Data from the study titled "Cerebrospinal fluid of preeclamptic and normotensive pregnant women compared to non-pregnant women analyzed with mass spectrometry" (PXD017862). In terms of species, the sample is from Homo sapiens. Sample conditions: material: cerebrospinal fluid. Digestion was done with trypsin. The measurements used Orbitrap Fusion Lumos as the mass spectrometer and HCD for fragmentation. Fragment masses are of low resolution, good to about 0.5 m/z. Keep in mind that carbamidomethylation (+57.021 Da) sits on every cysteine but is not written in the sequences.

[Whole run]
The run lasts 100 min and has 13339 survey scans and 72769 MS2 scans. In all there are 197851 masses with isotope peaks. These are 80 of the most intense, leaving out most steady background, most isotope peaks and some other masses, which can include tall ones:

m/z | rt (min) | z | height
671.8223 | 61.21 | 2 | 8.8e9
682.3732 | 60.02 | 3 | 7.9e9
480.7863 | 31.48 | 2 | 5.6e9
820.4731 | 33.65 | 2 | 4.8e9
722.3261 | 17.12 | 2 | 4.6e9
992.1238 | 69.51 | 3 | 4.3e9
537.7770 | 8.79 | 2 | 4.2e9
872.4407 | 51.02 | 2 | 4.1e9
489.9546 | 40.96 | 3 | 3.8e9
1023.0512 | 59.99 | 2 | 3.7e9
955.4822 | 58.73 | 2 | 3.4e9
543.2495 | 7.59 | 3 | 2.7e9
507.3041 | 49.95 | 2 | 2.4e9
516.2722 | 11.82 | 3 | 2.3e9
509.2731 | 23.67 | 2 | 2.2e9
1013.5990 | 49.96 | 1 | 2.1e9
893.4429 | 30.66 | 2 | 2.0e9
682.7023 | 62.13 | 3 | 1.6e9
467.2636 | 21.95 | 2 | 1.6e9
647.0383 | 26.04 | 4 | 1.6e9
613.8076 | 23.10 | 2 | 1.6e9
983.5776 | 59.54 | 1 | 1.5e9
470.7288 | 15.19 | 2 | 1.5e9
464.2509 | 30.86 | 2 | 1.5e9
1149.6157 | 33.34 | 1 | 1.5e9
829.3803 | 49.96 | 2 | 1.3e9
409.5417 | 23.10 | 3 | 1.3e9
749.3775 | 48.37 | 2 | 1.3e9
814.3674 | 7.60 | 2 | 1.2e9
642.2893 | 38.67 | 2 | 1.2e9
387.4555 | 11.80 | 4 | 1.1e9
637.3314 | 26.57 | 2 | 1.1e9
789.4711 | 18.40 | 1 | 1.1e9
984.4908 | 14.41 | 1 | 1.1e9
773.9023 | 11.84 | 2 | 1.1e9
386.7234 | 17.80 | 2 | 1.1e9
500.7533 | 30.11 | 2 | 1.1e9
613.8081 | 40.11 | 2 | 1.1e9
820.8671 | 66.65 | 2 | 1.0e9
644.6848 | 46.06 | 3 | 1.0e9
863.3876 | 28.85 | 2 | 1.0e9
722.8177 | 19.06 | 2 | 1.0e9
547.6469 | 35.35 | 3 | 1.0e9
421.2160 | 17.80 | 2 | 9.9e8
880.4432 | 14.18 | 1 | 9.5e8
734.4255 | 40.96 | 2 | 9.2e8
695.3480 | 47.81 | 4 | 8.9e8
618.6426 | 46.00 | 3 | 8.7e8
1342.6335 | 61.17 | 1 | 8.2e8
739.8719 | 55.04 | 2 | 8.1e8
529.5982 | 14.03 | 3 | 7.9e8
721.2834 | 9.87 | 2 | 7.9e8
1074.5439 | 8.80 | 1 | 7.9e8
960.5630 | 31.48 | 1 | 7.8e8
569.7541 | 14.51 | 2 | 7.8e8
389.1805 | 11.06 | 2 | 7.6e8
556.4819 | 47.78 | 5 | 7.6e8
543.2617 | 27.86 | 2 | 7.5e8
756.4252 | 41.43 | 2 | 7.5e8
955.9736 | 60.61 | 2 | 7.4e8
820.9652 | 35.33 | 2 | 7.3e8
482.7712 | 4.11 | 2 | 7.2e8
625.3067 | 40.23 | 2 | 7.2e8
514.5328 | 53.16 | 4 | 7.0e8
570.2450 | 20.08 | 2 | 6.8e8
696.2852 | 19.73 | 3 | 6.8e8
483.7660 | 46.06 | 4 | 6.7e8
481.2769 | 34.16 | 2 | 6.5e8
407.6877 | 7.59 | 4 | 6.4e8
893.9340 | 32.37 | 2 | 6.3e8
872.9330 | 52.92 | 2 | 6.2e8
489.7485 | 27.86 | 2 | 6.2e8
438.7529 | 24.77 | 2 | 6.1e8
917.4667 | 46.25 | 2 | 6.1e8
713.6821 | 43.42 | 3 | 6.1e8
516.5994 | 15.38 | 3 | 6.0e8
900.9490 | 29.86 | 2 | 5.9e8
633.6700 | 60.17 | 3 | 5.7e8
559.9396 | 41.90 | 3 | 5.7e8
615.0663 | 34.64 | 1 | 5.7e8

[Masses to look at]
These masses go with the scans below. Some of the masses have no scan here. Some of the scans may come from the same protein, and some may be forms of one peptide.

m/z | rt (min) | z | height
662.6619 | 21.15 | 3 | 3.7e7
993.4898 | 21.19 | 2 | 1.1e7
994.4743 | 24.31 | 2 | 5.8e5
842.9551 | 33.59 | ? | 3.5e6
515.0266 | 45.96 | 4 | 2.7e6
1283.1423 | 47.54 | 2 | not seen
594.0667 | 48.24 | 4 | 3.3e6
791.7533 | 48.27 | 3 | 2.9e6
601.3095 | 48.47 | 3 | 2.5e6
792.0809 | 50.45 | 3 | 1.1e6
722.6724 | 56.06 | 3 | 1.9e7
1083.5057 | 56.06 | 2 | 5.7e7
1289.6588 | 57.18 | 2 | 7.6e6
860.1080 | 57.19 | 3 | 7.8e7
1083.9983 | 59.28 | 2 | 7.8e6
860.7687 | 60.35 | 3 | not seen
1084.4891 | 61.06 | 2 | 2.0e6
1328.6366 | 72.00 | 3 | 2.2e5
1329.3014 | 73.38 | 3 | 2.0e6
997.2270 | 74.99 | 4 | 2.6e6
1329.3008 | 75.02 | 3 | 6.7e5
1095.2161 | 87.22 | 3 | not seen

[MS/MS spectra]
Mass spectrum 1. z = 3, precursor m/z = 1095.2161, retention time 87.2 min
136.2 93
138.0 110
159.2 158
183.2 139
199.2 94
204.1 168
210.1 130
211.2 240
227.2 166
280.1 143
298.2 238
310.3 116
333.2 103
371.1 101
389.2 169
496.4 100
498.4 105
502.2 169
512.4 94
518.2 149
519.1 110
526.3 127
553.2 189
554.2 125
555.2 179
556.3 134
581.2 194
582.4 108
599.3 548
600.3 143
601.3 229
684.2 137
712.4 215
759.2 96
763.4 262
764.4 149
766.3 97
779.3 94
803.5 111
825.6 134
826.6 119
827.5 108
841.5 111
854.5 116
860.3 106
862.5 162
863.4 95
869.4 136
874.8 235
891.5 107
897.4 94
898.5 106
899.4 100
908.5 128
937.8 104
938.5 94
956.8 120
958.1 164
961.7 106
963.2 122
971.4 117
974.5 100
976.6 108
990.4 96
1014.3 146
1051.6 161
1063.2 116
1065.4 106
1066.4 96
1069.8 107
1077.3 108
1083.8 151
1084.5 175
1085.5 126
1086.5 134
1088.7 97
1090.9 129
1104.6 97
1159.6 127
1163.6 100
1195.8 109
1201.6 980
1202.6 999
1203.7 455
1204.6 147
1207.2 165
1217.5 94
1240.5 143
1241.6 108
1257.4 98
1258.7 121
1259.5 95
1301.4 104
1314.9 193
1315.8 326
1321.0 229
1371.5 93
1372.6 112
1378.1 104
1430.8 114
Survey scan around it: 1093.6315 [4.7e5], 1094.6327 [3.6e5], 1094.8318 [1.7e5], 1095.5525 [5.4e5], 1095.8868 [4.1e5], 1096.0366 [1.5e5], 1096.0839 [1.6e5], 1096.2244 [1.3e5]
Ions assigned:
y2	333.2
y4	518.2
y6	763.4
y7	862.5
y9	1104.6
y10	1201.6
y11	1314.9
y15++	908.5
y18++	1063.2
b8	860.3
b11	1159.6
b12	1258.7
b9-H2O	971.4
b10-H2O	1084.5
b22-H2O++	1202.6
b6-NH3 or y10++	601.3
immonium W	159.2
y6 iso1	764.4
y7 iso1	863.4
b10-H2O iso1	1085.5
b12 iso1	1259.5
Best match: QDSLSSQNQ[+0.9840]LGVLPLSWDIPELVNMGQWK
Confidence in the match: weak
Other possibilities: Q[+0.9840]DSLSSQNQLGVLPLSWDIPELVNMGQWK (very weak); QDSLSSQN[+0.9840]QLGVLPLSWDIPELVNMGQWK (very weak); QDSLSSQ[+0.9840]NQLGVLPLSWDIPELVNMGQWK (very weak)
The doubt is over which residue is modified.

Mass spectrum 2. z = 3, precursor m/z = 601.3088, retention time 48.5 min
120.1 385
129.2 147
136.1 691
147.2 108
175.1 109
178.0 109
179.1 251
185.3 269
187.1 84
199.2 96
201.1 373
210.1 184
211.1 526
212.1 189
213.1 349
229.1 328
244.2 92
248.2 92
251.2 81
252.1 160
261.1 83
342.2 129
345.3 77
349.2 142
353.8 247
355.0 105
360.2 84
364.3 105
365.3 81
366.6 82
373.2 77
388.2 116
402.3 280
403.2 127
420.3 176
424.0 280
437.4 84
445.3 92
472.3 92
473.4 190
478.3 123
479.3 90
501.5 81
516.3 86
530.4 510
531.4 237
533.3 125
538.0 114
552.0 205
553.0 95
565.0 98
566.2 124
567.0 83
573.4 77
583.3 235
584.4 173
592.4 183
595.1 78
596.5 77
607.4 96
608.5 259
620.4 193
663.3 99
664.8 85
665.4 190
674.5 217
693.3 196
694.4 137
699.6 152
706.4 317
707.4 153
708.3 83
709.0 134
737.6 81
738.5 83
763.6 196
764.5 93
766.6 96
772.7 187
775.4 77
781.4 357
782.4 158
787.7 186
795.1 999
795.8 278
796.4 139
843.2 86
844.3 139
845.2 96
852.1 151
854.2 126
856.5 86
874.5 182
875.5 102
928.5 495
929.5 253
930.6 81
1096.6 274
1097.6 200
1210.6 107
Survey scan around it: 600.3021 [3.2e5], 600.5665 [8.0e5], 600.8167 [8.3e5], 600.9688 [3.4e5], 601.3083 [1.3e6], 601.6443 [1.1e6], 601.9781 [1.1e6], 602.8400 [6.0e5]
Ions assigned: no assignments
Best match: unassigned

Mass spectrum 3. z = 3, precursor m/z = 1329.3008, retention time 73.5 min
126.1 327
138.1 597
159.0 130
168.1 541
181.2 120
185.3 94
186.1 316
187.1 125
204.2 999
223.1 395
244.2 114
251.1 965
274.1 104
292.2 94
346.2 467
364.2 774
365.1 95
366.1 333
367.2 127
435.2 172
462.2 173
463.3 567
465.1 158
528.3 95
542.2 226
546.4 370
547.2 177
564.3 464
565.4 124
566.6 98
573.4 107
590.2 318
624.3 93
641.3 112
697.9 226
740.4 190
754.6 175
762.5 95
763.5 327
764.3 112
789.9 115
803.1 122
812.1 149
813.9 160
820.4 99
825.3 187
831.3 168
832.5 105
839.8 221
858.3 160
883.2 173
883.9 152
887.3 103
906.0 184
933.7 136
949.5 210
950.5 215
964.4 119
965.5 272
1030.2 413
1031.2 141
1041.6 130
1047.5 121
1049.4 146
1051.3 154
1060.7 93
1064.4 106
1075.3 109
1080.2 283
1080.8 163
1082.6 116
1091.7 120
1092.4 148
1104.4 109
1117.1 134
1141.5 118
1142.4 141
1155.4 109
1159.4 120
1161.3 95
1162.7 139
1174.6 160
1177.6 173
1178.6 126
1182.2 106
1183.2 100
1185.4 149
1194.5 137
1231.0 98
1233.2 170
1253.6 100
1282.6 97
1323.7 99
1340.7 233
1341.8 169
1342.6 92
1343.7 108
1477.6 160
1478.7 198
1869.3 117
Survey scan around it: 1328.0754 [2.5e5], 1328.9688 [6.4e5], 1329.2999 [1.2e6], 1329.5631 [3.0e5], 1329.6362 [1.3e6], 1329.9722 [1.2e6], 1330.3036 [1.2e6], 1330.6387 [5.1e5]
Ions assigned:
y3	462.2
y4	590.2
y6	820.4
y7	949.5
y8	1064.4
y9	1177.6
y10	1340.7
y11	1477.6
y18++	1080.2
y30+++	1141.5
b2	251.1
b2++	126.1
b3	364.2
b4	463.3
b5	564.3
b9	965.5
b13++	697.9
b14++	763.5
b18++	964.4
b3-H2O	346.2
b5-H2O	546.4
a2	223.1
immonium W	159.0
b3 iso1	365.1
b5-H2O iso1	547.2
b5 iso1	565.4
y9 iso1	1178.6
y10 iso1	1341.8
Best match: HLIVTPSGCGEQN[+0.9840]MIGMTPTVIAVHYLDETEQWEK selected as M+1
Confidence in the match: strong

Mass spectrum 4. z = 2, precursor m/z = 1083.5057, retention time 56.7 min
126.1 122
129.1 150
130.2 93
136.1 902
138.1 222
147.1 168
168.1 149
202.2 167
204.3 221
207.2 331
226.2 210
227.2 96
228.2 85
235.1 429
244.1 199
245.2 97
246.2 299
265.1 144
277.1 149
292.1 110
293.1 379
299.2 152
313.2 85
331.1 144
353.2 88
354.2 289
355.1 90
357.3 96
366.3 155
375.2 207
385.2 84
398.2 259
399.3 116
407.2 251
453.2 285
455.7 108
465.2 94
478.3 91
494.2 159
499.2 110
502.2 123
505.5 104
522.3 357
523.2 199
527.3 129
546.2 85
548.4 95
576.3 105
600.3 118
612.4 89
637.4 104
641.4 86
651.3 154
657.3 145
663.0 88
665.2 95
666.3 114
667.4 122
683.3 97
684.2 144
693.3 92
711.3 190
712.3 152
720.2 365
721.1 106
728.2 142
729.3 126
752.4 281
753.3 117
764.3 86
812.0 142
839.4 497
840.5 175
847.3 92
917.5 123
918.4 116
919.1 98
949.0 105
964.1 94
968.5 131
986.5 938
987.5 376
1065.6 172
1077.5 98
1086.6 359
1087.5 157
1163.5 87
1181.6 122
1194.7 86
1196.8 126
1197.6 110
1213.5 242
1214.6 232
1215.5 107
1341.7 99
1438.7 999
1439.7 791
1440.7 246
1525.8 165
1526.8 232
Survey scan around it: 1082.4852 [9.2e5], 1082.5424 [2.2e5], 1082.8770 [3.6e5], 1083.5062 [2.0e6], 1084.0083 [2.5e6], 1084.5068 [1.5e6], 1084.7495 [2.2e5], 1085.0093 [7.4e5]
Ions assigned:
y1	147.1
y2	246.2
y3	375.2
y4	522.3
y5	651.3
y6	752.4
y7	839.4
y8	986.5
y10	1213.5
y11	1341.7
y12	1438.7
y12++	720.2
y13	1525.8
b2	235.1
b3	398.2
b4	527.3
b5	641.4
b6	728.2
b10-NH3	1163.5
a2	207.2
a4	499.2
immonium Y	136.1
y6 iso1	753.3
y7 iso1	840.5
y8 iso1	987.5
y10 iso1	1214.6
y12 iso1	1439.7
Best match: AYYENSPQQVFSTEFEVK
Confidence in the match: very strong

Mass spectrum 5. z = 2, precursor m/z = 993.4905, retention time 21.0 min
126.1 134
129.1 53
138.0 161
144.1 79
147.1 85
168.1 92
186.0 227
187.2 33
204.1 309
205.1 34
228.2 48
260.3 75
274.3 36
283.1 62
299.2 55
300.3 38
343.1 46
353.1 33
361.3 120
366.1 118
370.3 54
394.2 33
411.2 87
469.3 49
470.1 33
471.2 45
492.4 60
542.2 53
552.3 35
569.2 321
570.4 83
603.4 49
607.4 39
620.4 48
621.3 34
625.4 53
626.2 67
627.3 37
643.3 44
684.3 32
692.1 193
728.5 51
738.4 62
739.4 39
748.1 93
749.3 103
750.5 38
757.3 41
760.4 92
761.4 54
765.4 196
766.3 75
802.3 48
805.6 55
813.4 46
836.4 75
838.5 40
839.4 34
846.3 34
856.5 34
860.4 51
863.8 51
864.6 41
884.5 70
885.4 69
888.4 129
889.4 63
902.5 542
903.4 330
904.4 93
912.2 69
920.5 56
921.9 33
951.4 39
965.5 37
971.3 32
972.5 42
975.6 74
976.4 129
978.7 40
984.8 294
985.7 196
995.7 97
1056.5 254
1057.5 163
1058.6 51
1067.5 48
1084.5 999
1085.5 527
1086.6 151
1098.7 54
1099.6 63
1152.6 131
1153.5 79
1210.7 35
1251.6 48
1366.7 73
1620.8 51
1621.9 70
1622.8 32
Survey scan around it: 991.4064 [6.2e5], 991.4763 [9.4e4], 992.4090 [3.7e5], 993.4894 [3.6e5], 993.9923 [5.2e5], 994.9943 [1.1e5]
Ions assigned:
y1	147.1
y2	260.3
y3	361.3
y4	492.4
y5	620.4
y8	902.5
y10	1098.7
y12++	692.1
y13++	749.3
b7	760.4
b8	888.4
b10	1084.5
b13	1366.7
b14++	748.1
y1-H2O	129.1
y5-NH3	603.4
y8-H2O	884.5
b4-NH3	343.1
b5-H2O	471.2
b10-NH3	1067.5
a8	860.4
a10	1056.5
prec-H2O++	984.8
b7 iso1	761.4
b8 iso1	889.4
y8 iso1	903.4
b10 iso1	1085.5
Best match: SGQSEDRQPVPGQQMTLK
Confidence in the match: very strong

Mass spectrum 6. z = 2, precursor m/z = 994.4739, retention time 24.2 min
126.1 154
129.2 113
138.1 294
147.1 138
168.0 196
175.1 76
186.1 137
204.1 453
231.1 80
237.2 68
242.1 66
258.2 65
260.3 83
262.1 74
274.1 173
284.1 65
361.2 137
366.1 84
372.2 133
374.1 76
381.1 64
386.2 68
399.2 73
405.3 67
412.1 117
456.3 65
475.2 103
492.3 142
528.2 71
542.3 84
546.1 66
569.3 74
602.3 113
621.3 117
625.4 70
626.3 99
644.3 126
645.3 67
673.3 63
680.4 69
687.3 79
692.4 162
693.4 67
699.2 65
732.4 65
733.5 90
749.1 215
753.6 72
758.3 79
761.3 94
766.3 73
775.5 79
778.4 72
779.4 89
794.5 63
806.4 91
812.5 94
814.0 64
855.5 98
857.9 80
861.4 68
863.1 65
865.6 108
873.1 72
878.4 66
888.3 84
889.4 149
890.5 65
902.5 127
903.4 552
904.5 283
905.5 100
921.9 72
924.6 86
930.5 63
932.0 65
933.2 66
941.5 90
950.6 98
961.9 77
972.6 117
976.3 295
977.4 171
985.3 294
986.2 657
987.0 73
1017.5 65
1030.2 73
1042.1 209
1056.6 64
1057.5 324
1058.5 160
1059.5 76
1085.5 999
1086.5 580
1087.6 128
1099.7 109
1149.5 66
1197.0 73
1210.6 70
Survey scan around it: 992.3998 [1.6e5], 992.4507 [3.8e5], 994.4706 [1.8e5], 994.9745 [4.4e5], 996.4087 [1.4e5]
Against scan 5, this peptide measures about 1.97 Da heavier. Shared peaks include scan 5's y1, y2, y4 and y12++.
Ions assigned:
y1	147.1
y2	260.3
y4	492.3
y5	621.3
y7	806.4
y8	903.4
y10	1099.7
y12++	692.4
y15++	857.9
b3	274.1
b7	761.3
b8	889.4
b10	1085.5
y2-H2O	242.1
y4-NH3	475.2
y6-NH3	732.4
y11-NH3	1210.6
a8	861.4
a10	1057.5
b4 or y3	361.2
prec-H2O++	985.3
b8 iso1	890.5
y8 iso1	904.5
b10 iso1	1086.5
Best match: SGQ[+0.9840]SEDRQPVPGQQ[+0.9840]MTLK
Confidence in the match: moderate
Other possibilities: SGQ[+0.9840]SEDRQPVPGQ[+0.9840]QMTLK (very weak)
The doubt is over which residue is modified.

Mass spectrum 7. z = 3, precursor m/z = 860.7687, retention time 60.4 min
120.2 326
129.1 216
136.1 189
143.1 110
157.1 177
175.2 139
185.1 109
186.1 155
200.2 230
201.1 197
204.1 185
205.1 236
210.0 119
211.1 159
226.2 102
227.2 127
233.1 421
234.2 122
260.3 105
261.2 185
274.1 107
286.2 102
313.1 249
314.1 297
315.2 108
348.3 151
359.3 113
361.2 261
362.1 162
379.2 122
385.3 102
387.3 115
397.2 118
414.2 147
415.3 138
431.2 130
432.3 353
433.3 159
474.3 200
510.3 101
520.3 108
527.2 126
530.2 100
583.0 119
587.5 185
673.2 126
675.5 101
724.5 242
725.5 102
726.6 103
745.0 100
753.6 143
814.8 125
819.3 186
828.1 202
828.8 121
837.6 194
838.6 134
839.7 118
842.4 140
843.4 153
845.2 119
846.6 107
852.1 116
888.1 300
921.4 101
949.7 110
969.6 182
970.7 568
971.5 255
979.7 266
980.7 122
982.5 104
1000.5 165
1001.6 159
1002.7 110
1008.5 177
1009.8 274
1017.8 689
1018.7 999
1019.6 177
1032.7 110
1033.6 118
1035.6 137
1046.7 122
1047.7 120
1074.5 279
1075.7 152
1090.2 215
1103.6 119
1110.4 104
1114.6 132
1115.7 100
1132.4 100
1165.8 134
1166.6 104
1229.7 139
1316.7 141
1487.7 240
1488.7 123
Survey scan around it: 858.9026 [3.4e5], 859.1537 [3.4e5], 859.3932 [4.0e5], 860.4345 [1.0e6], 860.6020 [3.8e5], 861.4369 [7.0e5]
Ions assigned:
y1	175.2
y3	387.3
y4	474.3
y5	587.5
y6	724.5
y7	837.6
y8	1000.5
y9	1114.6
y10	1229.7
y11	1316.7
y13	1487.7
y16++	888.1
y17++	969.6
y18++	1017.8
y20++	1110.4
b2	233.1
b3	361.2
b4	432.3
b4-H2O	414.2
b10-H2O or y19++	1074.5
immonium Y	136.1
y6 iso1	725.5
y7 iso1	838.6
y9 iso1	1115.7
y13 iso1	1488.7
Best match: TMQALPYSTVGNSN[+0.9840]NYLHLSVLR selected as M+1
Confidence in the match: strong

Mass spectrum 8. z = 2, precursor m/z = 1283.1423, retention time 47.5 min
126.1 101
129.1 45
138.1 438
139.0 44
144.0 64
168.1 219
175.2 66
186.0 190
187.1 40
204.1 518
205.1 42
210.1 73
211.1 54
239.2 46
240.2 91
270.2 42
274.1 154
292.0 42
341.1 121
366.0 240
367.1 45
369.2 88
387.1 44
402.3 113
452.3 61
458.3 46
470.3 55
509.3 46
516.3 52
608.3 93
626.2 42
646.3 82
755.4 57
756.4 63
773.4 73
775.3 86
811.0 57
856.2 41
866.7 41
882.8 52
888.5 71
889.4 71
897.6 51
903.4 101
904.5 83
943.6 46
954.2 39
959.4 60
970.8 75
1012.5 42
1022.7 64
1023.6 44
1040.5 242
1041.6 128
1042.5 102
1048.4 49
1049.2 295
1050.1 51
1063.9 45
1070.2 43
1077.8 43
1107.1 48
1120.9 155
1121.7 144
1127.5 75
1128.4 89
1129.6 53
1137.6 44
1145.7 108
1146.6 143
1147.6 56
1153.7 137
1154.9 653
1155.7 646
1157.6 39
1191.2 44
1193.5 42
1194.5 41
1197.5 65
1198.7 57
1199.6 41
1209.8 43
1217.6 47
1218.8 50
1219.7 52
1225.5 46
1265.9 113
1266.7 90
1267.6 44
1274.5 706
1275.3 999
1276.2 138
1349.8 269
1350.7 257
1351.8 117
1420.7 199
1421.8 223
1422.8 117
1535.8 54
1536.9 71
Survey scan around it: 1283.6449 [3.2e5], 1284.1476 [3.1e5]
Ions assigned:
y1	175.2
y4	402.3
y6	646.3
y7	775.3
y8	903.4
y9	1040.5
y10	1153.7
y12	1349.8
y13	1420.7
y14	1535.8
y21++	1154.9
y22++	1218.8
b4	470.3
b6	626.2
b7	773.4
b10	1145.7
y2-H2O	270.2
b2-H2O	240.2
b4-H2O	452.3
b5-H2O	509.3
b6-H2O	608.3
b7-H2O	755.4
b7-NH3	756.4
b9-H2O	1012.5
b10-H2O	1127.5
b10-NH3	1128.4
prec-H2O++	1274.5
y9 iso1	1041.6
b10-NH3 iso1	1129.6
y12 iso1	1350.7
Best match: Q[+0.9840]KPDGVFQEDAPVIHQEMIGGLR
Confidence in the match: weak
Other possibilities: QKPDGVFQ[+0.9840]EDAPVIHQEMIGGLR (very weak)
The doubt is over which residue is modified.

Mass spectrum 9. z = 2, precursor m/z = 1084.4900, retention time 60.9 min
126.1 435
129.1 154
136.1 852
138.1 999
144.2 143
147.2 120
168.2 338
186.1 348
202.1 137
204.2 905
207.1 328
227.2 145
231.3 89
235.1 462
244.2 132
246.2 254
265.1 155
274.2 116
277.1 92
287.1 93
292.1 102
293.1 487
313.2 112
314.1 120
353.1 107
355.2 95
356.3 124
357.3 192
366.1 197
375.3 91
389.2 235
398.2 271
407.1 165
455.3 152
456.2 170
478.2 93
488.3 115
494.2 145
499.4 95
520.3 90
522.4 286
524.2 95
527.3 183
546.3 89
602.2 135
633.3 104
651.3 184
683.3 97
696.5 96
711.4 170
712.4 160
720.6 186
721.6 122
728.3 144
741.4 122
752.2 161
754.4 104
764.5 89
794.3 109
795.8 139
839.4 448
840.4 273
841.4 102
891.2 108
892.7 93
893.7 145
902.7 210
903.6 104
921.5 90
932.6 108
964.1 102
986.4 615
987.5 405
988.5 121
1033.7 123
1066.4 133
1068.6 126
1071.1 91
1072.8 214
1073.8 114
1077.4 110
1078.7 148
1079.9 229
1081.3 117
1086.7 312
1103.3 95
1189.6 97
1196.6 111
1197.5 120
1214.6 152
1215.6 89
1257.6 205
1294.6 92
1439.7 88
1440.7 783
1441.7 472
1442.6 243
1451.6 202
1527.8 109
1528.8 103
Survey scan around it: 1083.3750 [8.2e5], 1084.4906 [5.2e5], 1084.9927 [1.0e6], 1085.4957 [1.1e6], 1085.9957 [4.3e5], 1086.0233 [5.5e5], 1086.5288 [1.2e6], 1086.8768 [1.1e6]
Against scan 4, the neutral mass is about 1.97 Da heavier. Recurring here: scan 4's y1, y2, y3, y4, y5, y6, y7 and y8.
Ions assigned:
y1	147.2
y2	246.2
y3	375.3
y4	522.4
y5	651.3
y6	752.2
y7	839.4
y8	986.4
y10	1214.6
y12	1440.7
y13	1527.8
y13++	764.5
b2	235.1
b3	398.2
b4	527.3
b6	728.3
y1-H2O	129.1
y5-H2O	633.3
y10-H2O	1196.6
y10-NH3	1197.5
b9-NH3	1066.4
a2	207.1
immonium Y	136.1
y7 iso1	840.4
y8 iso1	987.5
y10 iso1	1215.6
y12 iso1	1441.7
y13 iso1	1528.8
Best match: AYYENSPQ[+0.9840]Q[+0.9840]VFSTEFEVK
Confidence in the match: strong

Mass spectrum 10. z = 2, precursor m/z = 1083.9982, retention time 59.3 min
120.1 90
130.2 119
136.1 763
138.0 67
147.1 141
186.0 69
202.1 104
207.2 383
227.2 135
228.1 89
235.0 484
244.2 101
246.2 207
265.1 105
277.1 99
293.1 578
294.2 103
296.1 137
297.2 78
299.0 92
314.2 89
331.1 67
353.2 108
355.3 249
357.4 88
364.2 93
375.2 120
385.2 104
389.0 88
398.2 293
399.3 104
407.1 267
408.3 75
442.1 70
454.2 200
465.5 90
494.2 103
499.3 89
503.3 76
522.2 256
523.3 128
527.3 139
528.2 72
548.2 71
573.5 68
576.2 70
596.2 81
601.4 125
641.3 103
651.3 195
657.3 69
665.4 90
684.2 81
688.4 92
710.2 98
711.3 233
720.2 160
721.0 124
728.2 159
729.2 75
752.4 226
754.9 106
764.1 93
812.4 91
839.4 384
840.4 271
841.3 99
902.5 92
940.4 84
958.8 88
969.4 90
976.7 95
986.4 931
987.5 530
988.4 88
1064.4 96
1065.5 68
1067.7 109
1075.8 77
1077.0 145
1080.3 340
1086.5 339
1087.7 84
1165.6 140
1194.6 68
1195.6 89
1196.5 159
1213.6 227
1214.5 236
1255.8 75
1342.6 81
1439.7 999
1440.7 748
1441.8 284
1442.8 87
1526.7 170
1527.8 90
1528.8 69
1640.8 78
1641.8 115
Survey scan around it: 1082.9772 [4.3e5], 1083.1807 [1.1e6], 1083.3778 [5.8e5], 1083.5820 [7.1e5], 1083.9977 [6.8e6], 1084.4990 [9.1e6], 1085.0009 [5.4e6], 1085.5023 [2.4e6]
Against scan 9, this peptide measures about 0.98 Da lighter. Shared peaks include that scan's y2, y3, y4, y5, y6, y7, y8 and y13++.
Ions assigned:
y1	147.1
y2	246.2
y3	375.2
y4	522.2
y5	651.3
y6	752.4
y7	839.4
y8	986.4
y10	1213.6
y11	1342.6
y12	1439.7
y13	1526.7
y13++	764.1
y14	1640.8
b2	235.0
b3	398.2
b4	527.3
b5	641.3
b6	728.2
y8-NH3	969.4
y10-H2O	1195.6
y10-NH3	1196.5
b6-H2O	710.2
b9-H2O	1064.4
a2	207.2
a4	499.3
b6-NH3 or y12-H2O++	711.3
immonium F	120.1
immonium Y	136.1
b3 iso1	399.3
b6 iso1	729.2
y8 iso1	987.5
y12 iso1	1440.7
y13 iso1	1527.8
Best match: AYYENSPQ[+0.9840]QVFSTEFEVK
Confidence in the match: moderate
Other possibilities: AYYENSPQQ[+0.9840]VFSTEFEVK (very weak)
The doubt is over which residue is modified.

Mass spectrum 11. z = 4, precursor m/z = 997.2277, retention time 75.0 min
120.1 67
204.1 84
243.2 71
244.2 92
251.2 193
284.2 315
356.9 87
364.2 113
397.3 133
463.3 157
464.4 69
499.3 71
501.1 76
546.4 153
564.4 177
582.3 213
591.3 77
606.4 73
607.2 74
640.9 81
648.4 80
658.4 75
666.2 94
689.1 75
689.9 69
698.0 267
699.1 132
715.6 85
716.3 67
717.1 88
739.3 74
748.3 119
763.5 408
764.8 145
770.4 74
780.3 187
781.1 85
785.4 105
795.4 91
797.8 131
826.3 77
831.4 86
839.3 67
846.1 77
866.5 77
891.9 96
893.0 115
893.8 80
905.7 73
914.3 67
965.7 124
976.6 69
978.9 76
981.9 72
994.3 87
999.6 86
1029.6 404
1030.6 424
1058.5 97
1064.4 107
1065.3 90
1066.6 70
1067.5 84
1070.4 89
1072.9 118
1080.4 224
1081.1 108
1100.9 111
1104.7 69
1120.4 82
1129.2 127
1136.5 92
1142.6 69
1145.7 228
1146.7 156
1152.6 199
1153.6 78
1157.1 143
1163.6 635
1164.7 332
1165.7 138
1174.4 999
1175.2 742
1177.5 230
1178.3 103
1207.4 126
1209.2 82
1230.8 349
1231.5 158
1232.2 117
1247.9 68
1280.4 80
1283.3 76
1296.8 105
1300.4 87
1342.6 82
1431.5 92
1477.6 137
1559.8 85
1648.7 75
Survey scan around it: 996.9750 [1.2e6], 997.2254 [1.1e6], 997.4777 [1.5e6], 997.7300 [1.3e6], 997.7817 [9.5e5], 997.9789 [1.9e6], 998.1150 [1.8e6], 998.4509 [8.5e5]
Ions assigned:
y8	1064.4
y9	1177.5
y11	1477.6
y11++	739.3
y17++	1029.6
y18++	1080.4
y19++	1145.7
y20++	1174.4
y21++	1230.8
b2	251.2
b3	364.2
b4	463.3
b5	564.4
b7	748.3
b9	965.7
b12++	640.9
b13++	698.0
b14++	763.5
b17++	914.3
y12-NH3	1559.8
b5-H2O	546.4
y8 iso1	1065.3
Best match: HLIVTPSGCGEQ[+0.9840]NMIGMTPTVIAVHYLDETEQWEK selected as M+1
Confidence in the match: strong

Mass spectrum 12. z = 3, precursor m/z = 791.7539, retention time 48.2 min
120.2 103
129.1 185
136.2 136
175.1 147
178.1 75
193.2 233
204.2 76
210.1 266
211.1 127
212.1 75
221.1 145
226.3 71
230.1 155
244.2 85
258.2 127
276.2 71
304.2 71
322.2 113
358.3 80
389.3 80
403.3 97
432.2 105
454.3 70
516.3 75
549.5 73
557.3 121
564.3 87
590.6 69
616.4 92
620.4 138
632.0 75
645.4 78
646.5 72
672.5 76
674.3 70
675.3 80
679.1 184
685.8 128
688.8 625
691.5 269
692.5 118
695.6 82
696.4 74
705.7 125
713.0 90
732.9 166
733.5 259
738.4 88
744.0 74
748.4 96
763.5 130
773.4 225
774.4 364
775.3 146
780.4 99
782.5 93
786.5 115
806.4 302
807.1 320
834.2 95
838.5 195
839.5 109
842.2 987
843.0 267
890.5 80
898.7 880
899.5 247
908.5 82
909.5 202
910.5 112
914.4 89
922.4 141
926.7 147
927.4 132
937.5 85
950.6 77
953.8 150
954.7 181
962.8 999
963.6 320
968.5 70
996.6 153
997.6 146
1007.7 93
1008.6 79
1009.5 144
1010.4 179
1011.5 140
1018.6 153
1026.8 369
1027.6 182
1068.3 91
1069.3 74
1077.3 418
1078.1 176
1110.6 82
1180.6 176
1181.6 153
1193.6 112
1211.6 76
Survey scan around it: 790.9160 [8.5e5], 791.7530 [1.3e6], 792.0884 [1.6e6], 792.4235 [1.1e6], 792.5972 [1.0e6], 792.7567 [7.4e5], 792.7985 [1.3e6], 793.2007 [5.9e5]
Ions assigned:
y1	175.1
y4	549.5
y5	620.4
y6	691.5
y7	838.5
y9	996.6
y11	1180.6
y14++	806.4
y16++	898.7
y17++	962.8
y18++	1026.8
y19++	1077.3
b2	221.1
b3	322.2
b10	1193.6
b3-H2O	304.2
b4-H2O	432.2
b13++ or y13++	732.9
y15++ or b15++	842.2
b8 or y8	909.5
immonium F	120.2
immonium Y	136.2
y6 iso1	692.5
y7 iso1	839.5
y11 iso1	1181.6
Best match: GYTQQLAFRQPSSAFAAFVKR
Confidence in the match: very strong

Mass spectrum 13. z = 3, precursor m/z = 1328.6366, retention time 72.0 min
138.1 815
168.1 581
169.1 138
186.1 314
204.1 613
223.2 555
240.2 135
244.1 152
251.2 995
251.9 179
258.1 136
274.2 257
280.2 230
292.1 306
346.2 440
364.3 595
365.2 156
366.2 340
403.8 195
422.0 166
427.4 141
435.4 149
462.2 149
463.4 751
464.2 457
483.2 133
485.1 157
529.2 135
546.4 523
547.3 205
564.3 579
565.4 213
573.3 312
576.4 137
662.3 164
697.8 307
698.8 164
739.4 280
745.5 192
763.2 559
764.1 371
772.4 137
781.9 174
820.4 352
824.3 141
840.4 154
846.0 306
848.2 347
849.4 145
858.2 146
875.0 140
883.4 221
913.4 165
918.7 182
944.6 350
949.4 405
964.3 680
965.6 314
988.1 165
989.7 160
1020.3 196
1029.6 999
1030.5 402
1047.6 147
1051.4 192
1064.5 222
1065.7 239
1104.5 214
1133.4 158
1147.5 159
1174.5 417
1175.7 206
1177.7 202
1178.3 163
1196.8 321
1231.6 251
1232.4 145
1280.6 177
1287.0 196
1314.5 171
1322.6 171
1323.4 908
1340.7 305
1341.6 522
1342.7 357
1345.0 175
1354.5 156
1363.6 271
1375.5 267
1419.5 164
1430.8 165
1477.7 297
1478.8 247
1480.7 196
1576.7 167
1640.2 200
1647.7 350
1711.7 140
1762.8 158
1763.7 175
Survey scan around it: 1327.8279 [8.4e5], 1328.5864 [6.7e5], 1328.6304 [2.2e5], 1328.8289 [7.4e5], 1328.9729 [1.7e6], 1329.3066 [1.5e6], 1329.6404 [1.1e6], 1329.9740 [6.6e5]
Ions assigned:
y3	462.2
y6	820.4
y7	949.4
y8	1064.5
y10	1340.7
y11	1477.7
y11++	739.4
y12	1576.7
y13	1647.7
y13++	824.3
y17++	1029.6
b2	251.2
b3	364.3
b4	463.4
b5	564.3
b9++	483.2
b11++	576.4
b16++	848.2
b17++	913.4
b18++	964.3
y2-H2O	258.1
y4-NH3	573.3
b3-H2O	346.2
a2	223.2
y20++ or y31+++	1174.5
b3 iso1	365.2
b5 iso1	565.4
y11 iso1	1478.8
Best match: HLIVTPSGCGEQNMIGMTPTVIAVHYLDETEQWEK
Confidence in the match: very strong

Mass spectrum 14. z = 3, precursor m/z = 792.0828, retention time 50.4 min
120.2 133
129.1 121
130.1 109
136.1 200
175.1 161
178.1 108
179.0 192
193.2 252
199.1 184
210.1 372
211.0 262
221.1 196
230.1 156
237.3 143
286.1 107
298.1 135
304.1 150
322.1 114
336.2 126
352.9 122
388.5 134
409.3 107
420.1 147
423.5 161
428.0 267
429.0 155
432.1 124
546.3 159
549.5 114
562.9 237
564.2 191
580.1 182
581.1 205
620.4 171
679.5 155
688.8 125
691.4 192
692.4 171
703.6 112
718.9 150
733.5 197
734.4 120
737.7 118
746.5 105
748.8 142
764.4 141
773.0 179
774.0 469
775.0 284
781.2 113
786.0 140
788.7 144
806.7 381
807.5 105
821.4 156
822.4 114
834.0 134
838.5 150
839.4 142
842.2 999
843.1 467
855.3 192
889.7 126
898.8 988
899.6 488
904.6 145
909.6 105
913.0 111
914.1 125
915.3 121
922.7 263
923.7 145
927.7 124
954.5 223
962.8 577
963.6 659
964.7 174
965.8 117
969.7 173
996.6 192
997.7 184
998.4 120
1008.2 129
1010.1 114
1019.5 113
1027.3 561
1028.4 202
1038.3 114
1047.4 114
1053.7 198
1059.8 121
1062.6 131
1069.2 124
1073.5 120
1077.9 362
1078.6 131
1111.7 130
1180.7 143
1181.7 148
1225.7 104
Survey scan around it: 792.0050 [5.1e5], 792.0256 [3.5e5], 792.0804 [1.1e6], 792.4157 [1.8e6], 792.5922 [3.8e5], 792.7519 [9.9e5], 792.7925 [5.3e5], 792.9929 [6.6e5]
Against scan 12, this peptide measures about 0.99 Da heavier. Shared peaks include scan 12's y6, y7, y9, y11, y14++, y16++, y17++ and y18++.
Ions assigned:
y1	175.1
y4	549.5
y5	620.4
y6	691.4
y7	838.5
y8	909.6
y9	996.6
y11	1180.7
y14++	806.7
y15++	842.2
y16++	898.8
y17++	962.8
y18++	1027.3
y19++	1077.9
b2	221.1
b3	322.1
b3-H2O	304.1
a2	193.2
immonium F	120.2
immonium Y	136.1
Best match: GYTQQ[+0.9840]LAFRQPSSAFAAFVKR
Confidence in the match: moderate
Other possibilities: GYTQQLAFRQ[+0.9840]PSSAFAAFVKR (very weak); GYTQ[+0.9840]QLAFRQPSSAFAAFVKR (very weak)
The doubt is over which residue is modified.

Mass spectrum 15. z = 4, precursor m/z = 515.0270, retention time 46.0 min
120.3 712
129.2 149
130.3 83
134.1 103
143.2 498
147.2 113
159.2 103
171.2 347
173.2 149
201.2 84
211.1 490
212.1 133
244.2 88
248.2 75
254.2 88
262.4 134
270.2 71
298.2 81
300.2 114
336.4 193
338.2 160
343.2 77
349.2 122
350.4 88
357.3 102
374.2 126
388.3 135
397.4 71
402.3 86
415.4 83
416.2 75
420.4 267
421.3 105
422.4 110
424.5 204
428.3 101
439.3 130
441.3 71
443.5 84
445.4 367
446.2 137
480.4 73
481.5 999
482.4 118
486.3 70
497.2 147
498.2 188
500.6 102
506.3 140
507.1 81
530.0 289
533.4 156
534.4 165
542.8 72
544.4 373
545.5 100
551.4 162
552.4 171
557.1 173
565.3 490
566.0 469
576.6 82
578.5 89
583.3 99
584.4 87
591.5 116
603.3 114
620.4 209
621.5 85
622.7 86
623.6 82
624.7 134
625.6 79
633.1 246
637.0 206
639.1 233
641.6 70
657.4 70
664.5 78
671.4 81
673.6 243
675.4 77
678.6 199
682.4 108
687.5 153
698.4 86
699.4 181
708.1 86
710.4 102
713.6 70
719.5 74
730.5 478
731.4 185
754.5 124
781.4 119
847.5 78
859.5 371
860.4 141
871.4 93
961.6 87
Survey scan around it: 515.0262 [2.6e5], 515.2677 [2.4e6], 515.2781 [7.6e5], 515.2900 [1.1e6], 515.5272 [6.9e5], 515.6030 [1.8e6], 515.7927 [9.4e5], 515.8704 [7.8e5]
Ions assigned:
y1	147.2
y2	248.2
y3	349.2
y4	420.4
y5	533.4
y6	620.4
b6	710.4
b7	847.5
b10++	566.0
b12++	719.5
b3-NH3	338.2
immonium F	120.3
y4 iso1	421.3
y6 iso1	621.5
Best match: VRVELLHN[+0.9840]PAFCSLATTK
Confidence in the match: weak
Other possibilities: VRVELLHNPAFCSLATTK selected as M+1 (very weak)

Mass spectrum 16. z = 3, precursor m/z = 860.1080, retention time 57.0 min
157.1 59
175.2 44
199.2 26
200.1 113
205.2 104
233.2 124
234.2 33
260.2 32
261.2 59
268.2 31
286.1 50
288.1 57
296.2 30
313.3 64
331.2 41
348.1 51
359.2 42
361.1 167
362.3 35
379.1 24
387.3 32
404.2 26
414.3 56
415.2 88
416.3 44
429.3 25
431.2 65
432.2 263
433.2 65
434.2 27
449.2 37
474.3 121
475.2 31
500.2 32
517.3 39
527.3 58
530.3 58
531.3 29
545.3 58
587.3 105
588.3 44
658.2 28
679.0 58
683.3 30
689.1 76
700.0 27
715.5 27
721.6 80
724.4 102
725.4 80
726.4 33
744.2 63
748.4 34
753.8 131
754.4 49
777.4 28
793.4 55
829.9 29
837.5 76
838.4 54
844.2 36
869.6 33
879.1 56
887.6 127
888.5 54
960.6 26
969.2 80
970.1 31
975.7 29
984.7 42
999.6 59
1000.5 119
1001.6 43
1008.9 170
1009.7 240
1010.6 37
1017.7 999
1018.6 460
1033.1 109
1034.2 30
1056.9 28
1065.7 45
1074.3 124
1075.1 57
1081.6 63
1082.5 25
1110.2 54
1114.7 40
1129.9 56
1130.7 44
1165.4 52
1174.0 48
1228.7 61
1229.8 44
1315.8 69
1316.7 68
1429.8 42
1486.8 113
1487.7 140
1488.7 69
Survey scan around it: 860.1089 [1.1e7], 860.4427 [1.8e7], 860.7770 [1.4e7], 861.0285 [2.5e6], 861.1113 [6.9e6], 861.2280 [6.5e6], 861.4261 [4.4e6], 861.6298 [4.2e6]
Ions assigned:
y1	175.2
y2	288.1
y3	387.3
y4	474.3
y5	587.3
y6	724.4
y7	837.5
y8	1000.5
y9	1114.7
y10	1228.7
y11	1315.8
y12	1429.8
y12++	715.5
y13	1486.8
y14++	793.4
y16++	887.6
y18++	1017.7
y19++	1074.3
b2	233.2
b3	361.1
b4	432.2
b5	545.3
y1-H2O	157.1
b4-NH3	415.2
b5-H2O	527.3
a2	205.2
b3 iso1	362.3
b4 iso1	433.2
y4 iso1	475.2
y5 iso1	588.3
y8 iso1	1001.6
y10 iso1	1229.8
y11 iso1	1316.7
Best match: TMQALPYSTVGNSNNYLHLSVLR
Confidence in the match: very strong

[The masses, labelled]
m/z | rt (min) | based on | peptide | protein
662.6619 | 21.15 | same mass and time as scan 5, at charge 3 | SGQSEDRQPVPGQQMTLK | C3
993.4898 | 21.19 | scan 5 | SGQSEDRQPVPGQQMTLK | C3
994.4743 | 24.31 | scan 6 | SGQ[+0.9840]SEDRQPVPGQQ[+0.9840]MTLK (site uncertain) | C3
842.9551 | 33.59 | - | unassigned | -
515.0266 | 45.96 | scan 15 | VRVELLHN[+0.9840]PAFCSLATTK (uncertain) | C3, if the peptide is right
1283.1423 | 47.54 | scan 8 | Q[+0.9840]KPDGVFQEDAPVIHQEMIGGLR (uncertain) | C3, if the peptide is right
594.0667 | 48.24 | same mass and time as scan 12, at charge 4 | GYTQQLAFRQPSSAFAAFVKR | C3
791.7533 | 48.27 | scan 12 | GYTQQLAFRQPSSAFAAFVKR | C3
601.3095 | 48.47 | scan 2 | unassigned | -
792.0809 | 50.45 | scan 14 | GYTQQ[+0.9840]LAFRQPSSAFAAFVKR (site uncertain) | C3
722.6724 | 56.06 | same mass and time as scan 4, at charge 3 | AYYENSPQQVFSTEFEVK | C3
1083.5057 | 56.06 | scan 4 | AYYENSPQQVFSTEFEVK | C3
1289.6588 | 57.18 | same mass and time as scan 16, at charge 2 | TMQALPYSTVGNSNNYLHLSVLR | C3
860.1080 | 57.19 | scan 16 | TMQALPYSTVGNSNNYLHLSVLR | C3
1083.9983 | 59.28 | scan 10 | AYYENSPQ[+0.9840]QVFSTEFEVK (site uncertain) | C3
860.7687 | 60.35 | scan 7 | TMQALPYSTVGNSN[+0.9840]NYLHLSVLR selected as M+1 | C3
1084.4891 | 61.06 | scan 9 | AYYENSPQ[+0.9840]Q[+0.9840]VFSTEFEVK | C3
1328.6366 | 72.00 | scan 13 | HLIVTPSGCGEQNMIGMTPTVIAVHYLDETEQWEK | C3
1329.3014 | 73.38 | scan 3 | HLIVTPSGCGEQN[+0.9840]MIGMTPTVIAVHYLDETEQWEK selected as M+1 | C3
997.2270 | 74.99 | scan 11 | HLIVTPSGCGEQ[+0.9840]NMIGMTPTVIAVHYLDETEQWEK selected as M+1 | C3
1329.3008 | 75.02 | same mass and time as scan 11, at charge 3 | HLIVTPSGCGEQ[+0.9840]NMIGMTPTVIAVHYLDETEQWEK selected as M+1 | C3
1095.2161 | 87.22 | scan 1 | QDSLSSQNQ[+0.9840]LGVLPLSWDIPELVNMGQWK (site uncertain) | C3

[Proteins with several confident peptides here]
- Scans 1, 3, 4, 5, 6, 7, 9, 10, 11, 12, 13, 14 and 16: 6 peptides of Complement C3 (C3, P01024). These scans cover residues 177-205, 208-225, 440-462, 567-584, 1002-1036 and 1052-1072 of its 1663 residues. Scans 8 and 15 may belong here too.